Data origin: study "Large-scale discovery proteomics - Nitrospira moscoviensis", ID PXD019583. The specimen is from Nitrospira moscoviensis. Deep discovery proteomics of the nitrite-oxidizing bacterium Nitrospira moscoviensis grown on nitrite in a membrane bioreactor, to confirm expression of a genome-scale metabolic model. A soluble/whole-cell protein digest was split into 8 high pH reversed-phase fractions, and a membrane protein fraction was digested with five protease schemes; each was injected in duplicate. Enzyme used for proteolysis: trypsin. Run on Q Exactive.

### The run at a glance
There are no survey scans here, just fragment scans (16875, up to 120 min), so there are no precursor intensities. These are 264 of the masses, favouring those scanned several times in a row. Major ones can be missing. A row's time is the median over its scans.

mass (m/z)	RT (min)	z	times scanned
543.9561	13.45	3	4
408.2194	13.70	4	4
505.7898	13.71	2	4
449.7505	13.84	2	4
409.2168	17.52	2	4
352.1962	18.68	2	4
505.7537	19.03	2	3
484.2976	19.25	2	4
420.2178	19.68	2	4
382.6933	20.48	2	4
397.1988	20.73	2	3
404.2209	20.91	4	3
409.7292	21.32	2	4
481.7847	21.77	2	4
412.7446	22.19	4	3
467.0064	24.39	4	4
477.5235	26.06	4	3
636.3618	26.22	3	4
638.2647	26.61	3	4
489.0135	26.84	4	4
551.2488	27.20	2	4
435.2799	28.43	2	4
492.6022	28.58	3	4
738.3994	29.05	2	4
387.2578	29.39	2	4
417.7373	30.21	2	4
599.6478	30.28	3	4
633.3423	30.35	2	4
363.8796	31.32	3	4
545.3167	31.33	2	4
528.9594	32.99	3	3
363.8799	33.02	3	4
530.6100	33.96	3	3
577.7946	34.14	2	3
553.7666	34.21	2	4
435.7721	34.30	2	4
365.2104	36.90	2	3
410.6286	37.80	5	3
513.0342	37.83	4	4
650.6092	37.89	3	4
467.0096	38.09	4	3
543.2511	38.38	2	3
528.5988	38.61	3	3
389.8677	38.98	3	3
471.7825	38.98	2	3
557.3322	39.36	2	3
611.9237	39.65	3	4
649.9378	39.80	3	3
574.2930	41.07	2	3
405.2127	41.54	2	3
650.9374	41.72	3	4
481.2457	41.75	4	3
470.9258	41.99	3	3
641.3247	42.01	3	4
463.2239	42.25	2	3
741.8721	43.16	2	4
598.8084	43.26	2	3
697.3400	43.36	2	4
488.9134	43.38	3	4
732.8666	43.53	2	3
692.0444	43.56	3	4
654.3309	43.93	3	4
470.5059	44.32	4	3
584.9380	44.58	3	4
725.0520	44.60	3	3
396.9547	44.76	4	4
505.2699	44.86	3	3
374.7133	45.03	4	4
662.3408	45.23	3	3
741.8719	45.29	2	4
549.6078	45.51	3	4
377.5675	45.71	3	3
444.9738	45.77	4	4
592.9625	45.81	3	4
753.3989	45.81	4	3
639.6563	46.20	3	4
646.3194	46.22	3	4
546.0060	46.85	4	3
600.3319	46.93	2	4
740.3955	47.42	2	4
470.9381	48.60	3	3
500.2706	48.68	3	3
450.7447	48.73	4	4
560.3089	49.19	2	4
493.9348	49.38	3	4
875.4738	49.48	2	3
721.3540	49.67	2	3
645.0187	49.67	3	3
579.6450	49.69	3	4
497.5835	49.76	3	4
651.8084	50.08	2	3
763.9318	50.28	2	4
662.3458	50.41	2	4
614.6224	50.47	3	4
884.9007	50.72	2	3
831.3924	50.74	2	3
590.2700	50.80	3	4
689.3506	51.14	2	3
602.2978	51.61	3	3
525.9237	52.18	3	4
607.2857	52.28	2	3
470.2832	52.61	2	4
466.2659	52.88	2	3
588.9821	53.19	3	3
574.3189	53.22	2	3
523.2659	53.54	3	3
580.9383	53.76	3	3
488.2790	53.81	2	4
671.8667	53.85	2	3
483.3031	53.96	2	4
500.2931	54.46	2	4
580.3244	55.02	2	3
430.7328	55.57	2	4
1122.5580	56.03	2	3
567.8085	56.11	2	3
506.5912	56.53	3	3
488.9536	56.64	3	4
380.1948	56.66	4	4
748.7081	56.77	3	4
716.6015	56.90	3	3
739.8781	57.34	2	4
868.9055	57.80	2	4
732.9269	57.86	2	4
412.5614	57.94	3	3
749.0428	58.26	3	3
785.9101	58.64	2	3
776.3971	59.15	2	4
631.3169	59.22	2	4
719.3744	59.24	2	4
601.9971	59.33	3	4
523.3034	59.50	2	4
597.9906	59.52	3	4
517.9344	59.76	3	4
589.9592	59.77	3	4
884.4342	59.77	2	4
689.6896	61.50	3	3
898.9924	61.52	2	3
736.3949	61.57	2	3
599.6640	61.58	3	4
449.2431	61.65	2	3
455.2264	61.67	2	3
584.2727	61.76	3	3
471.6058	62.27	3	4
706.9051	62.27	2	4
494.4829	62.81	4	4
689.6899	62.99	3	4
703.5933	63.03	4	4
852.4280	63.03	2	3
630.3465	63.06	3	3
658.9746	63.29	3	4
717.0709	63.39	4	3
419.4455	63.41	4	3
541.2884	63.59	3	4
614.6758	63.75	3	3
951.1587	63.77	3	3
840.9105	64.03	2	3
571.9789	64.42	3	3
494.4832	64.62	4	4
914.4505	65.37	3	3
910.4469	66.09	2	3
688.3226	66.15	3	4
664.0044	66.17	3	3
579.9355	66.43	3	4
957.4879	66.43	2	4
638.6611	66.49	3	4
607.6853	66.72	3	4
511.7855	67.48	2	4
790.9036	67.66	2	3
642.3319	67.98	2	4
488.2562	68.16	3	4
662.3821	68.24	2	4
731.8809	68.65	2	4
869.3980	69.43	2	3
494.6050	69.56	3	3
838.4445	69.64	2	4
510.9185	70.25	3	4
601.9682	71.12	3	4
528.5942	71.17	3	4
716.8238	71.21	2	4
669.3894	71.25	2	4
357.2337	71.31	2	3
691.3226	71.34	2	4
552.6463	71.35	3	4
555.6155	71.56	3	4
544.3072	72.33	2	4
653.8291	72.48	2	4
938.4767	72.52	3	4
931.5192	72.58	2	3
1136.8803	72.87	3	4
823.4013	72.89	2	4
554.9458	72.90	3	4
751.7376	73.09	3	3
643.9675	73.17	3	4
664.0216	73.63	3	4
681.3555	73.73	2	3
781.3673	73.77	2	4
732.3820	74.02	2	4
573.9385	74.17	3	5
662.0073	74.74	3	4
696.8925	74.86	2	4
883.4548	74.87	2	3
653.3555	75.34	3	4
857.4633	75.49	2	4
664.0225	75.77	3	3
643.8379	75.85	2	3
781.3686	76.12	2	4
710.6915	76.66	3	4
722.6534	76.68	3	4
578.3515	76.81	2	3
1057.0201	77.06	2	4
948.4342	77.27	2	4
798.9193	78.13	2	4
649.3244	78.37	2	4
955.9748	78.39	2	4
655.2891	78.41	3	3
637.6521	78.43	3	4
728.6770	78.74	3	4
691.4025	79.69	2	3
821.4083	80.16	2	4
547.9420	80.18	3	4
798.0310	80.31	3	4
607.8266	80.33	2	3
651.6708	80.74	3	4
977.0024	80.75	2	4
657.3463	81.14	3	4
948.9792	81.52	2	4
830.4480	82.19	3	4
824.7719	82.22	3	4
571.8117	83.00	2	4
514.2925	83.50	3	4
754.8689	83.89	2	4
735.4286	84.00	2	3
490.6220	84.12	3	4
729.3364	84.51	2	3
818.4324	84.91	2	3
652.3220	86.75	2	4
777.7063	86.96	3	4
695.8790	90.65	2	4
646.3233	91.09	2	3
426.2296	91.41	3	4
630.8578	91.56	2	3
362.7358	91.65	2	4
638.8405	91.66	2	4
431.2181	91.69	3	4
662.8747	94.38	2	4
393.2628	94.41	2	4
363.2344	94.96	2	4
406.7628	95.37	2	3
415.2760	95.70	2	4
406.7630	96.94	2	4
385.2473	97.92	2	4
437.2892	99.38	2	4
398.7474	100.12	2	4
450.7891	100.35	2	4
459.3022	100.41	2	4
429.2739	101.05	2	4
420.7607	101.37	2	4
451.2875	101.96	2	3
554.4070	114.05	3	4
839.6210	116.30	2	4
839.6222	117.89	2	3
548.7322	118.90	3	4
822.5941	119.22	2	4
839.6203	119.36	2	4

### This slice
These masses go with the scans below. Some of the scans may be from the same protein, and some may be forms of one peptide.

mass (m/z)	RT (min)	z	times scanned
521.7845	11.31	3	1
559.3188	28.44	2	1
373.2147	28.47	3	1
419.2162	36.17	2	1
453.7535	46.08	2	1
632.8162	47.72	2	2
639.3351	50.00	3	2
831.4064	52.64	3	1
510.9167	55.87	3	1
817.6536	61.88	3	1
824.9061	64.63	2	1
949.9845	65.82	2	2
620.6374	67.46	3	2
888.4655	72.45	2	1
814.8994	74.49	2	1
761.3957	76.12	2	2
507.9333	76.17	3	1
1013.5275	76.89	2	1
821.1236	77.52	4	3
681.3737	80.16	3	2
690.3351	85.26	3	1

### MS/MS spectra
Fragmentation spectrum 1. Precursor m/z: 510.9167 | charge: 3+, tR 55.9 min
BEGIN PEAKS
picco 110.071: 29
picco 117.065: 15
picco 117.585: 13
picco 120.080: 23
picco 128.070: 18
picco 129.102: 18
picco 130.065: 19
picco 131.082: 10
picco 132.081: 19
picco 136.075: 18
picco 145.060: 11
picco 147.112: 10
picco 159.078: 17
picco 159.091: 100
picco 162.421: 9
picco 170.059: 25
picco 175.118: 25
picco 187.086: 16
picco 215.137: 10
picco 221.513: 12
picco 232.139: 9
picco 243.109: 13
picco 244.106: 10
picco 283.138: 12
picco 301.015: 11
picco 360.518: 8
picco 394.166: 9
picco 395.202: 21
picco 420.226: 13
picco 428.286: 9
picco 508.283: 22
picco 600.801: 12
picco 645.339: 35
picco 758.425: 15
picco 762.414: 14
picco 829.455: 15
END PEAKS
First choice: SGWENQAIHLYGR (prob. 99%)
Source protein: Phosphate ABC transporter, periplasmic phosphate-binding protein (pstS, A0A0K2GC49)
Fragment ions: 110.071: imm H, 117.065: a2, 136.075: imm Y, 145.060: b2, 159.091: imm W, 175.118: y1, 232.139: y2, 243.109: internal NQ, 244.106: internal GW, 395.202: y3, 508.283: y4, 600.801: y10 2+, 645.339: y5, 758.425: y6, 829.455: y7

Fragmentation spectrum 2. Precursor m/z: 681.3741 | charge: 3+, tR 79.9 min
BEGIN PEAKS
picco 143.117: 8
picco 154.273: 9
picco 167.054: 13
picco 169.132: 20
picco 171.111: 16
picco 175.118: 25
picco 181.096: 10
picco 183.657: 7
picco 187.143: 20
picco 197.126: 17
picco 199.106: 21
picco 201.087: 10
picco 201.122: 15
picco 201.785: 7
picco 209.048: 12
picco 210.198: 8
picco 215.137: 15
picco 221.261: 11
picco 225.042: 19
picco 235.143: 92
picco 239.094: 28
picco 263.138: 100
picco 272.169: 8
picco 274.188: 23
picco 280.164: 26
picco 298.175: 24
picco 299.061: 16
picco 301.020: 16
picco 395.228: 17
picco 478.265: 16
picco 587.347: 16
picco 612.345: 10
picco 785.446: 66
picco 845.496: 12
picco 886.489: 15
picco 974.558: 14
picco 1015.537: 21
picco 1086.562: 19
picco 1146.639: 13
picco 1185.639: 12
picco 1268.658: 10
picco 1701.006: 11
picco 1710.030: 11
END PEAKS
First choice: VYVPTPVTVAETPTLAEVR (prob. 99%)
Source protein: PilZ domain-containing protein (NITMOv2_3417, A0A0K2GG24)
Fragment ions: 143.117: internal VA-CO, 169.132: internal VP-CO, 171.111: internal VA, 175.118: y1, 181.096: internal PT-H2O, 187.143: internal TL-CO, 197.126: internal VP, 199.106: internal PT, 201.087: internal AE, 201.122: internal VT, 215.137: internal TL, 235.143: a2, 263.138: b2, 274.188: y2, 280.164: internal VPT-H2O, 298.175: internal VPT, 395.228: internal VPTP, 587.347: y5, 785.446: y7, 886.489: y8, 1015.537: y9, 1086.562: y10, 1185.639: y11

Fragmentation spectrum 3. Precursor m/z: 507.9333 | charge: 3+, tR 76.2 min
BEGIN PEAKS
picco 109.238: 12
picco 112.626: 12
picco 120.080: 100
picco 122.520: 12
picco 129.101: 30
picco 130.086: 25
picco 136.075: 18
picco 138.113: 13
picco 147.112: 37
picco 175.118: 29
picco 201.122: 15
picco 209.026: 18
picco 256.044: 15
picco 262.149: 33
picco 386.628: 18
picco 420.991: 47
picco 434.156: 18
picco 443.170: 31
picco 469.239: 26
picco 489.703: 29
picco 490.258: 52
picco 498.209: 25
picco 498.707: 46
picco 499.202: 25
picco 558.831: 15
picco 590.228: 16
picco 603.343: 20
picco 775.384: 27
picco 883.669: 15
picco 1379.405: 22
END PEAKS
First choice: IGSGTALFGDIVESR (prob. 90%)
Source protein: Uncharacterized protein (NITMOv2_4308, A0A0K2GII8)
Fragment ions: 120.080: imm F, 175.118: y1, 262.149: y2, 469.239: b6-H2O, 490.258: y4, 603.343: y5, 775.384: y7

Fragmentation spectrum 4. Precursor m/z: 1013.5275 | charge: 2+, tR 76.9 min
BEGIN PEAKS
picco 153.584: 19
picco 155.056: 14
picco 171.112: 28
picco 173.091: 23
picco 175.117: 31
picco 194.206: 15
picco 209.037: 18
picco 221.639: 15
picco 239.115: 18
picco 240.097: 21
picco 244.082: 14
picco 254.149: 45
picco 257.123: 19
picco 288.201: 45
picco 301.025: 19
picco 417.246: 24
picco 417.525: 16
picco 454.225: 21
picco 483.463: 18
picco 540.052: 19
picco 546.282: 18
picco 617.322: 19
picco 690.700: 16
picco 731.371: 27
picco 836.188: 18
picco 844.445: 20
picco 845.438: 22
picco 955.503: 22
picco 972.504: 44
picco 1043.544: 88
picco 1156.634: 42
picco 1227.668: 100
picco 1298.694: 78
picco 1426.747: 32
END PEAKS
First choice: GLTAEQQAALAQLNAEELR (prob. 99%)
Source protein: Pentapeptide repeat-containing protein (NITMOv2_1338, A0A0K2G9W8)
Fragment ions: 171.112: b2, 173.091: internal TA, 175.117: y1, 254.149: b3-H2O, 257.123: internal QQ, 288.201: y2, 417.246: y3, 454.225: b5-H2O, 546.282: y4, 617.322: y5, 731.371: y6, 844.445: y7, 972.504: y8, 1043.544: y9, 1156.634: y10, 1227.668: y11, 1298.694: y12, 1426.747: y13

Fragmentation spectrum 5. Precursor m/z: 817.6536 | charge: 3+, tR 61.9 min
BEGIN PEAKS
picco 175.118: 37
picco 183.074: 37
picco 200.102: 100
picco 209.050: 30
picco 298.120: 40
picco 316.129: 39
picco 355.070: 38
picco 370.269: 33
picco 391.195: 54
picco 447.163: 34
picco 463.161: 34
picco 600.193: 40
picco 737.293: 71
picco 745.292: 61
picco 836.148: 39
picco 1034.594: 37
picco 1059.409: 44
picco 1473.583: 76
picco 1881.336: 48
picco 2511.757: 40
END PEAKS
First choice: AQM(+15.99)EWEWPMADC(+57.02)QENHSER selected as M+1 (prob. 50%); or AQMEW(+15.99)EWPMADC(+57.02)QENHSER selected as M+1 (prob. 15%); or AQMEWEW(+15.99)PMADC(+57.02)QENHSER selected as M+1 (prob. 15%); or AQMEWEWPM(+15.99)ADC(+57.02)QENHSER selected as M+1 (prob. 5%)
Source protein: PilZ domain-containing protein (NITMOv2_3417, A0A0K2GG24)
Fragment ions, taking the likeliest candidate: 175.118: y1, 183.074: b2-NH3, 200.102: b2, 298.120: internal EW-H2O, 316.129: internal EW, 391.195: y3, 463.161: internal M(+15.99)EW, 737.293: y12 2+, 1059.409: y8, 1473.583: y12

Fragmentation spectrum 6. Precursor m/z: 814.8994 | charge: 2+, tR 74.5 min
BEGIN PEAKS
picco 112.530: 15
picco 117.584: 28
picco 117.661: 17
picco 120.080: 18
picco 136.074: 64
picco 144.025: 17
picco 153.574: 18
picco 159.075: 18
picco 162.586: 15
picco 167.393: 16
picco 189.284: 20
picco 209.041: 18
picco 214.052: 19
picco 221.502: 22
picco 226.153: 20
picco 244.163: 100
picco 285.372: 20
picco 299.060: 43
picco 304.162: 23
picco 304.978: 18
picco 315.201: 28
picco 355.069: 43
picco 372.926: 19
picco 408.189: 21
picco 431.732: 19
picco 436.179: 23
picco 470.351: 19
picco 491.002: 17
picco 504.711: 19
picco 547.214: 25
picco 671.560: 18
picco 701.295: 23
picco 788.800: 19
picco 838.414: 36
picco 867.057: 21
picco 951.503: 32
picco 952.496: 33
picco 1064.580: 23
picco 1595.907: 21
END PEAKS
First choice: TGGGYELLGAMYTAPK (prob. 90%)
Source protein: Lipoprotein (NITMOv2_1960, A0A0K2GCQ6)
Fragment ions: 136.074: imm Y, 159.075: b2, 226.153: y2-H2O, 244.163: y2, 315.201: y3, 408.189: a5, 436.179: b5, 547.214: b6-H2O, 838.414: y8, 951.503: y9, 1064.580: y10

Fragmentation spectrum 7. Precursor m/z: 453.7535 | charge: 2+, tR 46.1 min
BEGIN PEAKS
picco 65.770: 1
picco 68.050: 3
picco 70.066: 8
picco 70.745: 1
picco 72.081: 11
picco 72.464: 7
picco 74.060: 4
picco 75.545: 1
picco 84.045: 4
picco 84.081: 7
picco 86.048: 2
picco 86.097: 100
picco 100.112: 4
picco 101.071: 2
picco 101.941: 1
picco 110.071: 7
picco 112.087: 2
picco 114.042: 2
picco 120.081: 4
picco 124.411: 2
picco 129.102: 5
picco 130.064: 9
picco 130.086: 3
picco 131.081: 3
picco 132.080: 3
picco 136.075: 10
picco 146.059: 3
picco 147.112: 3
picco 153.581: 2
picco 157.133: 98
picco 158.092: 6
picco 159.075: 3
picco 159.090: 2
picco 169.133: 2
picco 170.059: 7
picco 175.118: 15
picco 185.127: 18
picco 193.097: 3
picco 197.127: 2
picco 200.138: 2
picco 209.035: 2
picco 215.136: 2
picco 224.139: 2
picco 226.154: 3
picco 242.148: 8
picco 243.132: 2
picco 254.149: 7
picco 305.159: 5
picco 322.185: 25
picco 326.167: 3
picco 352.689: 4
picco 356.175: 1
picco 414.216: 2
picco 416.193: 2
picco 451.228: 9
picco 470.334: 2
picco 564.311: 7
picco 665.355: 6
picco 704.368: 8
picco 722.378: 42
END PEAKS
First choice: ALGTIEFR (prob. 99%)
Source protein: Type II toxin-antitoxin system VapB family antitoxin (NITMOv2_4009, A0A0K2GHF6)
Fragment ions: 74.060: imm T, 84.045: imm E-H2O, 86.097: imm L/I, 112.087: imm R-NH3, 120.081: imm F, 131.081: internal GT-CO, 157.133: a2, 158.092: y1-NH3, 159.075: internal GT, 175.118: y1, 185.127: b2, 197.127: internal TI-H2O, 215.136: internal TI, 224.139: b3-H2O, 242.148: b3, 243.132: internal IE, 305.159: y2-NH3, 322.185: y2, 352.689: y6-H2O 2+, 451.228: y3, 564.311: y4, 665.355: y5, 704.368: y6-H2O, 722.378: y6

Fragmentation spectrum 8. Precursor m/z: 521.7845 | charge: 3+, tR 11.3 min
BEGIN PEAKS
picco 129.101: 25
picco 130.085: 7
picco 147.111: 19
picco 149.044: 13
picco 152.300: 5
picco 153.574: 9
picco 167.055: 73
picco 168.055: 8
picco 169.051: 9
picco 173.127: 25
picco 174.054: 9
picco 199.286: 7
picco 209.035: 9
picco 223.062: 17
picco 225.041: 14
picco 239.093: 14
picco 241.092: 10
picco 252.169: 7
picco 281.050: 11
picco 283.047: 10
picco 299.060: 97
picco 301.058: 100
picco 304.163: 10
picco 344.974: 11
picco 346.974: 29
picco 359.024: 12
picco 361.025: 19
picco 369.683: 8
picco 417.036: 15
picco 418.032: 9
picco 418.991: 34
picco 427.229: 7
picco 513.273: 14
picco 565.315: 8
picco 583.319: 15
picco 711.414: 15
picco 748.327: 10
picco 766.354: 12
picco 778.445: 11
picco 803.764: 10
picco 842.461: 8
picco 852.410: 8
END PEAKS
First choice: not identified

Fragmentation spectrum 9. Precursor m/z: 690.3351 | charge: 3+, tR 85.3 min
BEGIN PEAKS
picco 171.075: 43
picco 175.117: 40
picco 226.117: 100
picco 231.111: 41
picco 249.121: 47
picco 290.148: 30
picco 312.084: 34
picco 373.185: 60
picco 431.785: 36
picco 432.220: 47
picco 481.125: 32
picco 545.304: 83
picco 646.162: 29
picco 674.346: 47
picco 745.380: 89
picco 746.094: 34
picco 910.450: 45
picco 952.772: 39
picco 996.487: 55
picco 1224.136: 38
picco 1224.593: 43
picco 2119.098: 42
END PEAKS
First choice: EFPQFPVTQSYAELQER (prob. 90%)
Source protein: phosphoserine phosphatase (thrH, A0A0K2GIK2)
Fragment ions: 175.117: y1, 249.121: a2, 373.185: internal FPQ, 432.220: y3, 545.304: y4, 674.346: y5, 745.380: y6, 1224.593: y10

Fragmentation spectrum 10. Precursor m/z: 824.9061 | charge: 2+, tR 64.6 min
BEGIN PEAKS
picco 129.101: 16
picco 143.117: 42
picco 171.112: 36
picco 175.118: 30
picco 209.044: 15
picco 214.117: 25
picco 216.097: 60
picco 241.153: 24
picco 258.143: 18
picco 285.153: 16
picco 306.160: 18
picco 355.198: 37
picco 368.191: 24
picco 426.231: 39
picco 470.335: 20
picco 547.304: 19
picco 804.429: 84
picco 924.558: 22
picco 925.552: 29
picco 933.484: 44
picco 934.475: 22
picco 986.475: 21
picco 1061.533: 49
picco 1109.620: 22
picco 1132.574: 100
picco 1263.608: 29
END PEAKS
First choice: GLSQMAQEGTVQIMR (prob. 99%)
Source protein: Peptide chain release factor 3 (prfC, A0A0K2GBV2)
Fragment ions: 143.117: a2, 171.112: b2, 175.118: y1, 216.097: internal SQ, 258.143: b3, 306.160: y2, 368.191: b4-H2O, 547.304: y4, 804.429: y7, 933.484: y8, 1061.533: y9, 1132.574: y10, 1263.608: y11

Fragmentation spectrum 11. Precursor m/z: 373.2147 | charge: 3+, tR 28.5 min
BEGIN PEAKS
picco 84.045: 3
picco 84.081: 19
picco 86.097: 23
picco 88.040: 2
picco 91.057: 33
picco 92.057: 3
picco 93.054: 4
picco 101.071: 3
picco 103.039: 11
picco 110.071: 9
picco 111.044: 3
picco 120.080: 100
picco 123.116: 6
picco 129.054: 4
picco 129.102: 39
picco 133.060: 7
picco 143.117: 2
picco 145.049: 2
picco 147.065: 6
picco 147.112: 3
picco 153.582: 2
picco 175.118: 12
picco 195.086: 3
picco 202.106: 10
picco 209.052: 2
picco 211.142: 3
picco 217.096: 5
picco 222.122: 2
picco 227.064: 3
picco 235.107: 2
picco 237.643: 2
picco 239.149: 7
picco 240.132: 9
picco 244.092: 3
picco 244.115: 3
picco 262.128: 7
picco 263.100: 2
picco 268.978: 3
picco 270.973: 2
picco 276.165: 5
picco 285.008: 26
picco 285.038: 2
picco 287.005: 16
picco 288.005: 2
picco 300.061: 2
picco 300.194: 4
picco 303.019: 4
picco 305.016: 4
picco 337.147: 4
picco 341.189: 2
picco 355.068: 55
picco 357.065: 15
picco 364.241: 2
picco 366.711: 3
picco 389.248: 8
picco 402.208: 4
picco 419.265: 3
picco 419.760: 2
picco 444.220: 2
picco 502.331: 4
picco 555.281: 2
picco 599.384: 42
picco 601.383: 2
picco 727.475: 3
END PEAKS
First choice: FDQKPLLTR (prob. 99%)
Source protein: Pentapeptide repeat-containing protein (NITMOv2_1338, A0A0K2G9W8)
Fragment ions: 84.045: imm Q-NH3, 84.081: imm K-NH3, 86.097: imm L/I, 88.040: imm D, 101.071: imm Q, 120.080: imm F, 175.118: y1, 235.107: a2, 263.100: b2, 276.165: y2, 300.194: y5 2+, 364.241: y6 2+, 389.248: y3, 419.265: y7-H2O 2+, 419.760: y7-NH3 2+, 502.331: y4, 599.384: y5, 727.475: y6

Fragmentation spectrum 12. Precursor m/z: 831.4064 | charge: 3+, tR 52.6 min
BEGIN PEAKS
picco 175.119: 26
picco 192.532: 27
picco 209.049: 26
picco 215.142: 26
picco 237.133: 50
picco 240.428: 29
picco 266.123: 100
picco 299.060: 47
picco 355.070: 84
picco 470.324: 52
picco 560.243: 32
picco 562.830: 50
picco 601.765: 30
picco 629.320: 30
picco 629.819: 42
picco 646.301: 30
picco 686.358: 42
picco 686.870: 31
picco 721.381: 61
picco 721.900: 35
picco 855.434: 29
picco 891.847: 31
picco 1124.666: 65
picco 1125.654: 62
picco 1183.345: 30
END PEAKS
First choice: unassigned

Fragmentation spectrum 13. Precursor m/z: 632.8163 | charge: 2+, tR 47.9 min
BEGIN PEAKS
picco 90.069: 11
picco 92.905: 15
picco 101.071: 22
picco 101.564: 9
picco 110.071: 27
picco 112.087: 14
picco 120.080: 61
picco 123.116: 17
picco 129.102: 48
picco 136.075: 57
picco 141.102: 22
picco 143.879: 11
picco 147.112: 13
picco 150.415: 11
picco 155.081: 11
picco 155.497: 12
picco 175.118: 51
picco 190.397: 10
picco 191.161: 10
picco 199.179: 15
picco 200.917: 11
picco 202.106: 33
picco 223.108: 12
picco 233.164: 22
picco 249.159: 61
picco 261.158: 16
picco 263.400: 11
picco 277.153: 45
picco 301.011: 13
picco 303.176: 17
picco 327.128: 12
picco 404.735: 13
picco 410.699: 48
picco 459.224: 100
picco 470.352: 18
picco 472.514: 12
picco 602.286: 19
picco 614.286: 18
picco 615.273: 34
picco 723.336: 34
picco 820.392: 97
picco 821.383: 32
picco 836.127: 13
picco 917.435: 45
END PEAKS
First choice: YLAPPGSFEAGR (prob. 99%)
Source protein: Sulfatase-modifying factor enzyme-like domain-containing protein (NITMOv2_3647, A0A0K2GGS3)
Fragment ions: 112.087: imm R-NH3, 120.080: imm F, 136.075: imm Y, 155.081: internal PG, 175.118: y1, 249.159: a2, 277.153: b2, 303.176: y3, 410.699: y8 2+, 459.224: y9 2+, 615.273: internal PPGSFE, 723.336: y7, 820.392: y8, 917.435: y9

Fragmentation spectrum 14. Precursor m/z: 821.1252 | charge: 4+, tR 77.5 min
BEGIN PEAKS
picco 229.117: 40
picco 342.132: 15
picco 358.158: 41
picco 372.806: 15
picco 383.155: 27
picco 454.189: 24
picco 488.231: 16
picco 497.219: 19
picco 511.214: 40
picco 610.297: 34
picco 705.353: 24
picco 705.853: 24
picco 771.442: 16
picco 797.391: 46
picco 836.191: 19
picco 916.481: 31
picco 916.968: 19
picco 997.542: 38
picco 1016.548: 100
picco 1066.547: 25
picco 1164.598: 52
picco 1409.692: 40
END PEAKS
First choice: EMVHIPAGPFTM(+15.99)GSNDGDPDEAPEHQVFLK (prob. 60%); or something unlisted (prob. 40%)
Source protein: Sulfatase-modifying factor enzyme-like domain-containing protein (NITMOv2_3647, A0A0K2GGS3), if the peptide is right
Fragment ions: 497.219: b4, 610.297: b5, 705.353: y12 2+, 705.853: y12 2+ 13C, 771.442: y6, 997.542: y8, 1409.692: y12

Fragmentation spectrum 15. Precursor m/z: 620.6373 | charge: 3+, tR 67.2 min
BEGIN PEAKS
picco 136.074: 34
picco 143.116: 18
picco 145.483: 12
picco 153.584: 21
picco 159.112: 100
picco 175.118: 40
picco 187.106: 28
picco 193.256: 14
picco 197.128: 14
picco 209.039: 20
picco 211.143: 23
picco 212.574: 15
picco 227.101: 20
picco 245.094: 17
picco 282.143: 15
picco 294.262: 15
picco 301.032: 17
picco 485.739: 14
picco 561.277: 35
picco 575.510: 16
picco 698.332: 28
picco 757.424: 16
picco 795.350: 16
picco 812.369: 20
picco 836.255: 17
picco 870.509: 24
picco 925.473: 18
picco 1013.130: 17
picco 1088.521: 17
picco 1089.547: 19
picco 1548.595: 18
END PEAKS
First choice: SVQGLDTAYLNHWAER (prob. 90%)
Source protein: Nucleotidyltransferase family protein (NITMOv2_3330, A0A0K2GFJ0)
Fragment ions: 136.074: imm Y, 159.112: a2, 175.118: y1, 187.106: b2, 561.277: y4, 698.332: y5, 795.350: y6-NH3, 812.369: y6, 1088.521: y8

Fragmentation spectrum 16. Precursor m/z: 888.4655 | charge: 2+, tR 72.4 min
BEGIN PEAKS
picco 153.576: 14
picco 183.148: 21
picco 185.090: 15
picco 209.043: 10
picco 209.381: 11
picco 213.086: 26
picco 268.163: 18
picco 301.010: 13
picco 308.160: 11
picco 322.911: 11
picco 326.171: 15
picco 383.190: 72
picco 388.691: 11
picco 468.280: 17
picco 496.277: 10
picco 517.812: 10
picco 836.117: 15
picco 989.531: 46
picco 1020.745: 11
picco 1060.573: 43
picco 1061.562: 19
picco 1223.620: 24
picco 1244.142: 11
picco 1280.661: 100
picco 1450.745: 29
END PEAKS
First choice: DPLGIGYAGTGVQTSLAR (prob. 90%)
Source protein: Phosphate ABC transporter, periplasmic phosphate-binding protein (pstS, A0A0K2GC49)
Fragment ions: 185.090: a2, 213.086: b2, 268.163: internal PLG, 308.160: b3-H2O, 326.171: b3, 383.190: b4, 468.280: a5, 496.277: b5, 989.531: y10, 1060.573: y11, 1223.620: y12, 1280.661: y13, 1450.745: y15

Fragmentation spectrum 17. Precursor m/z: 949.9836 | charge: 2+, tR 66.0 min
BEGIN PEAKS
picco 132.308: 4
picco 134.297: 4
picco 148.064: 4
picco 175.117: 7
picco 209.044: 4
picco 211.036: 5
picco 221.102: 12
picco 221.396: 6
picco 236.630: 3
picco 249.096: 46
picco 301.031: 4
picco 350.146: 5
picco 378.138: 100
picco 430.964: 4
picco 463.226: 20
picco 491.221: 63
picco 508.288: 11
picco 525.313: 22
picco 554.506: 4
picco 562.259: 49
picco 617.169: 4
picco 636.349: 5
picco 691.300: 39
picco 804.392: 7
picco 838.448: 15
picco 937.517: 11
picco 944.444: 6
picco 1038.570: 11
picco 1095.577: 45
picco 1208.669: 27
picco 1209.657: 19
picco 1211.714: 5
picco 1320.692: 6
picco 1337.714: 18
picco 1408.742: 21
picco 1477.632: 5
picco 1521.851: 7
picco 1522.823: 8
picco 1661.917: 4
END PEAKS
First choice: (-17.03)-QHELAELGTVANQPGPVR (prob. 99%)
Source protein: DUF3209 domain-containing protein (NITMOv2_1591, A0A0K2GAP3)
Fragment ions: 175.117: y1, 221.102: a2, 249.096: b2, 350.146: a3, 378.138: b3, 463.226: a4, 491.221: b4, 508.288: y5-NH3, 525.313: y5, 562.259: b5, 636.349: y6-NH3, 691.300: b6, 804.392: b7, 838.448: y8, 937.517: y9, 944.444: b9-H2O, 1038.570: y10, 1095.577: y11, 1208.669: y12, 1320.692: y13-NH3, 1337.714: y13, 1408.742: y14, 1521.851: y15

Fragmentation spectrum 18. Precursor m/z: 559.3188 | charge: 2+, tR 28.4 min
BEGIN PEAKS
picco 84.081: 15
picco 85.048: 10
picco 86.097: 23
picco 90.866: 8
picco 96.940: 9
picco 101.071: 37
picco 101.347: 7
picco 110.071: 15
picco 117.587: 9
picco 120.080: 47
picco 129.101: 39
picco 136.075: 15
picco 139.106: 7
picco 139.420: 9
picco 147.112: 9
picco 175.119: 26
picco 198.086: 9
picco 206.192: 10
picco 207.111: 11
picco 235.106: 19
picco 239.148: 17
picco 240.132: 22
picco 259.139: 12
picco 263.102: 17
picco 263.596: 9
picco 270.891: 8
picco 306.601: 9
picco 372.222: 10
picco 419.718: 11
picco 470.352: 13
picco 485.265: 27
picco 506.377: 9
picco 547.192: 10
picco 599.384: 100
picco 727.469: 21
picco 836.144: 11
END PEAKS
Same neutral mass as scan 11, at another charge and at about the same time. The peaks in common include that scan's b2, y1, y5 and y6.
First choice: FDQKPLLTR (prob. 98%)
Source protein: Pentapeptide repeat-containing protein (NITMOv2_1338, A0A0K2G9W8)
Fragment ions: 84.081: imm K-NH3, 86.097: imm L/I, 101.071: imm Q, 120.080: imm F, 175.119: y1, 235.106: a2, 259.139: y2-NH3, 263.102: b2, 372.222: y3-NH3, 599.384: y5, 727.469: y6

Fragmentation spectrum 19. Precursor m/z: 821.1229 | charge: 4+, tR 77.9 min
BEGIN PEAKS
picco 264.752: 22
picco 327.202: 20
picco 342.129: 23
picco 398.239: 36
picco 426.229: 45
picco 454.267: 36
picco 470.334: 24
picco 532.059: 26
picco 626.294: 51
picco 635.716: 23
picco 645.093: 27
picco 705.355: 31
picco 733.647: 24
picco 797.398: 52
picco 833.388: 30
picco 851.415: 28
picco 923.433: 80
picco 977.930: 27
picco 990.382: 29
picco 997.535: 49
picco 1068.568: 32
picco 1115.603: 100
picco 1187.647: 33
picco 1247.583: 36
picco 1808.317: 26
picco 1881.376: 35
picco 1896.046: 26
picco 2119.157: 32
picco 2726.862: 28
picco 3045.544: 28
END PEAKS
First choice: EM(+15.99)VHIPAGPFTMGSNDGDPDEAPEHQVFLK (prob. 60%); or something unlisted (prob. 40%)
Source protein: Sulfatase-modifying factor enzyme-like domain-containing protein (NITMOv2_3647, A0A0K2GGS3), if the peptide is right
Fragment ions: 342.129: internal PDE, 626.294: b5, 705.355: y12 2+, 833.388: b8-H2O, 851.415: b8, 977.930: y18 2+, 997.535: y8, 1068.568: y9

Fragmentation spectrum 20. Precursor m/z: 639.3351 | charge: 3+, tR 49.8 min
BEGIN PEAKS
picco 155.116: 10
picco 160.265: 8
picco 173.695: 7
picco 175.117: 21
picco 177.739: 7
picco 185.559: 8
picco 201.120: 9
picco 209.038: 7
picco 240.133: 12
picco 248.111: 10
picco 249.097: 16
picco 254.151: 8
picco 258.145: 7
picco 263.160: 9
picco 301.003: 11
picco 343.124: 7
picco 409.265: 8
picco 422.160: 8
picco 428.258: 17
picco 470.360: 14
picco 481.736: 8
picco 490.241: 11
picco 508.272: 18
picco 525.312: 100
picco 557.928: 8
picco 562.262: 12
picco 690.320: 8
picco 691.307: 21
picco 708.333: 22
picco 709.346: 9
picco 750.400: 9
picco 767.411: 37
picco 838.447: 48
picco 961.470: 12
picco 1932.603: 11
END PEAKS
Against scan 17, the neutral mass is about 17.03 Da heavier. Shared peaks include scan 17's y1, y5 and y8. Shifted by that mass: scan 17's b6 to 708.333.
First choice: QHELAELGTVANQPGPVR (prob. 90%)
Source protein: DUF3209 domain-containing protein (NITMOv2_1591, A0A0K2GAP3)
Fragment ions: 175.117: y1, 240.133: internal GTV-H2O, 248.111: b2-H2O, 249.097: b2-NH3, 258.145: internal GTV, 263.160: y5 2+, 428.258: y4, 481.736: b9-NH3 2+, 490.241: b9 2+, 525.312: y5, 562.262: b5-NH3, 690.320: b6-H2O, 691.307: b6-NH3, 708.333: b6, 767.411: y7, 838.447: y8, 961.470: b9-H2O

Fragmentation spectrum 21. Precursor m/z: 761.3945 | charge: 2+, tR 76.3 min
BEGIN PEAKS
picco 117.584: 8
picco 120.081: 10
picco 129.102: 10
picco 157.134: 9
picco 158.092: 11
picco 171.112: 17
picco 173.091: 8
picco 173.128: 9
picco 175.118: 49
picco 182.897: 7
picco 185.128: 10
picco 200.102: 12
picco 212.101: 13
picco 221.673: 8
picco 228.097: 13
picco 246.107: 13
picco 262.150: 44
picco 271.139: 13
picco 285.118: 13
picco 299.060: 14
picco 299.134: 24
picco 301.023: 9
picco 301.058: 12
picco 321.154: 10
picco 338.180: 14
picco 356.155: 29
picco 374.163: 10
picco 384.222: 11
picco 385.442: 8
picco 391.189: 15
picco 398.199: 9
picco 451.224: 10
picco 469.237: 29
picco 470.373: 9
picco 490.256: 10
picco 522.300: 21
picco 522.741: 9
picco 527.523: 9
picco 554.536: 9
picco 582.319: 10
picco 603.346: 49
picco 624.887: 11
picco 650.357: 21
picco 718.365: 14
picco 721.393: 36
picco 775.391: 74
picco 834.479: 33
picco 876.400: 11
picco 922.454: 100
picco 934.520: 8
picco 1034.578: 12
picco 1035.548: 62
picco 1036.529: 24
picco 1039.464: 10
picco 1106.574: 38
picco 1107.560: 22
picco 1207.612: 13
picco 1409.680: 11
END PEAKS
Same neutral mass as scan 3, at another charge and at about the same time. Recurring here: scan 3's y1, y2, y4, y5 and y7.
First choice: IGSGTALFGDIVESR (prob. 99%)
Source protein: Uncharacterized protein (NITMOv2_4308, A0A0K2GII8)
Fragment ions: 120.081: imm F, 157.134: internal AL-CO, 158.092: y1-NH3, 171.112: b2, 173.091: internal TA, 175.118: y1, 185.128: internal AL, 228.097: internal SGT-H2O, 246.107: internal SGT, 262.150: y2, 374.163: y3-NH3, 391.189: y3, 398.199: b5-H2O, 469.237: b6-H2O, 490.256: y4, 582.319: b7-H2O, 603.346: y5, 718.365: y6, 775.391: y7, 922.454: y8, 1035.548: y9, 1106.574: y10, 1207.612: y11

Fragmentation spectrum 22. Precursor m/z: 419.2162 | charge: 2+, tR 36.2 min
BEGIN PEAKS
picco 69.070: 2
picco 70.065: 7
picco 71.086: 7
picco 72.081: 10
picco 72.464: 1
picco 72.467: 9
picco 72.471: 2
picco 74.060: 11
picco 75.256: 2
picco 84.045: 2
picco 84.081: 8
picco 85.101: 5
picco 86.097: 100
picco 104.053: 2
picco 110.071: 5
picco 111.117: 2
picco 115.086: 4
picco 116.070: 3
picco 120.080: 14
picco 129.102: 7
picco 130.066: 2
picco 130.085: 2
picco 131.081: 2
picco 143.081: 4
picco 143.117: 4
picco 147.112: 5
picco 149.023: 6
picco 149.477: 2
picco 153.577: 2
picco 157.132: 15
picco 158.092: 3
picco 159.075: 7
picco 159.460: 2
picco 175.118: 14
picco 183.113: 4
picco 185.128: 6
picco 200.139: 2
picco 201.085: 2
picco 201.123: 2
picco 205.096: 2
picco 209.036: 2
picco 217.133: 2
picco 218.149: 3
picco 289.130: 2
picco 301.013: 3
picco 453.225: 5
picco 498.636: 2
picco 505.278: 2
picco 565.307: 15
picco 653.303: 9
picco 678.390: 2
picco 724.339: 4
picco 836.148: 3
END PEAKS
First choice: LAAEFMR (prob. 90%)
Source protein: Phosphate ABC transporter, periplasmic phosphate-binding protein (pstS, A0A0K2GC49)
Fragment ions: 84.045: imm E-H2O, 86.097: imm L/I, 104.053: imm M, 115.086: internal AA-CO, 120.080: imm F, 143.081: internal AA, 157.132: a2, 158.092: y1-NH3, 175.118: y1, 185.128: b2, 201.085: internal AE, 289.130: y2-NH3, 453.225: y3, 653.303: y5, 724.339: y6

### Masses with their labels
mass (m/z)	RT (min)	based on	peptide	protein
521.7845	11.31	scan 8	not assigned	-
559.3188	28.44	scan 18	FDQKPLLTR	Pentapeptide repeat-containing protein (A0A0K2G9W8)
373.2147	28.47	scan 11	FDQKPLLTR	Pentapeptide repeat-containing protein (A0A0K2G9W8)
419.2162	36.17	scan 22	LAAEFMR	pstS
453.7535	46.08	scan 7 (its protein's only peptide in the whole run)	ALGTIEFR	Type II toxin-antitoxin system VapB family antitoxin (A0A0K2GHF6) (rests on one peptide)
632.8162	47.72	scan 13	YLAPPGSFEAGR	Sulfatase-modifying factor enzyme-like domain-containing protein (A0A0K2GGS3)
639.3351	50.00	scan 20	QHELAELGTVANQPGPVR	DUF3209 domain-containing protein (A0A0K2GAP3)
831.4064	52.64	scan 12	not assigned	-
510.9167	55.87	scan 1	SGWENQAIHLYGR	pstS
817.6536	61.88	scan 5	AQM(+15.99)EWEWPMADC(+57.02)QENHSER selected as M+1 (site uncertain)	PilZ domain-containing protein (A0A0K2GG24)
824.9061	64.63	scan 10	GLSQMAQEGTVQIMR	prfC
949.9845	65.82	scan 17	(-17.03)-QHELAELGTVANQPGPVR	DUF3209 domain-containing protein (A0A0K2GAP3)
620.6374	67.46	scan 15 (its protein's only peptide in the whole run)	SVQGLDTAYLNHWAER	Nucleotidyltransferase family protein (A0A0K2GFJ0) (rests on one peptide)
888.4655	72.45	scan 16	DPLGIGYAGTGVQTSLAR	pstS
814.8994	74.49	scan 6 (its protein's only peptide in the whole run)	TGGGYELLGAMYTAPK	Lipoprotein (A0A0K2GCQ6) (rests on one peptide)
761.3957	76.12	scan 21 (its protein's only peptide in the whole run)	IGSGTALFGDIVESR	Uncharacterized protein (A0A0K2GII8) (rests on one peptide)
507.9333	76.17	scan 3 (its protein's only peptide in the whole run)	IGSGTALFGDIVESR	Uncharacterized protein (A0A0K2GII8) (rests on one peptide)
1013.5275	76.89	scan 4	GLTAEQQAALAQLNAEELR	Pentapeptide repeat-containing protein (A0A0K2G9W8)
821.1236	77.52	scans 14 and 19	EM(+15.99)VHIPAGPFTMGSNDGDPDEAPEHQVFLK (uncertain)	Sulfatase-modifying factor enzyme-like domain-containing protein (A0A0K2GGS3), if the peptide is right
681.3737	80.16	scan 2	VYVPTPVTVAETPTLAEVR	PilZ domain-containing protein (A0A0K2GG24)
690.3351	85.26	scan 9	EFPQFPVTQSYAELQER	thrH

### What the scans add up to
- Scans 1, 16 and 22: 3 peptides of Phosphate ABC transporter, periplasmic phosphate-binding protein (pstS, A0A0K2GC49). These scans cover residues 75-81, 204-216 and 256-273 of its 370 residues.
- Scans 2 and 5: 2 peptides of PilZ domain-containing protein (NITMOv2_3417, A0A0K2GG24). These scans cover residues 2-20 and 72-90 of its 114 residues.
- Scans 4, 11 and 18: 2 peptides of Pentapeptide repeat-containing protein (NITMOv2_1338, A0A0K2G9W8). These scans cover residues 99-117 and 310-318 of its 359 residues.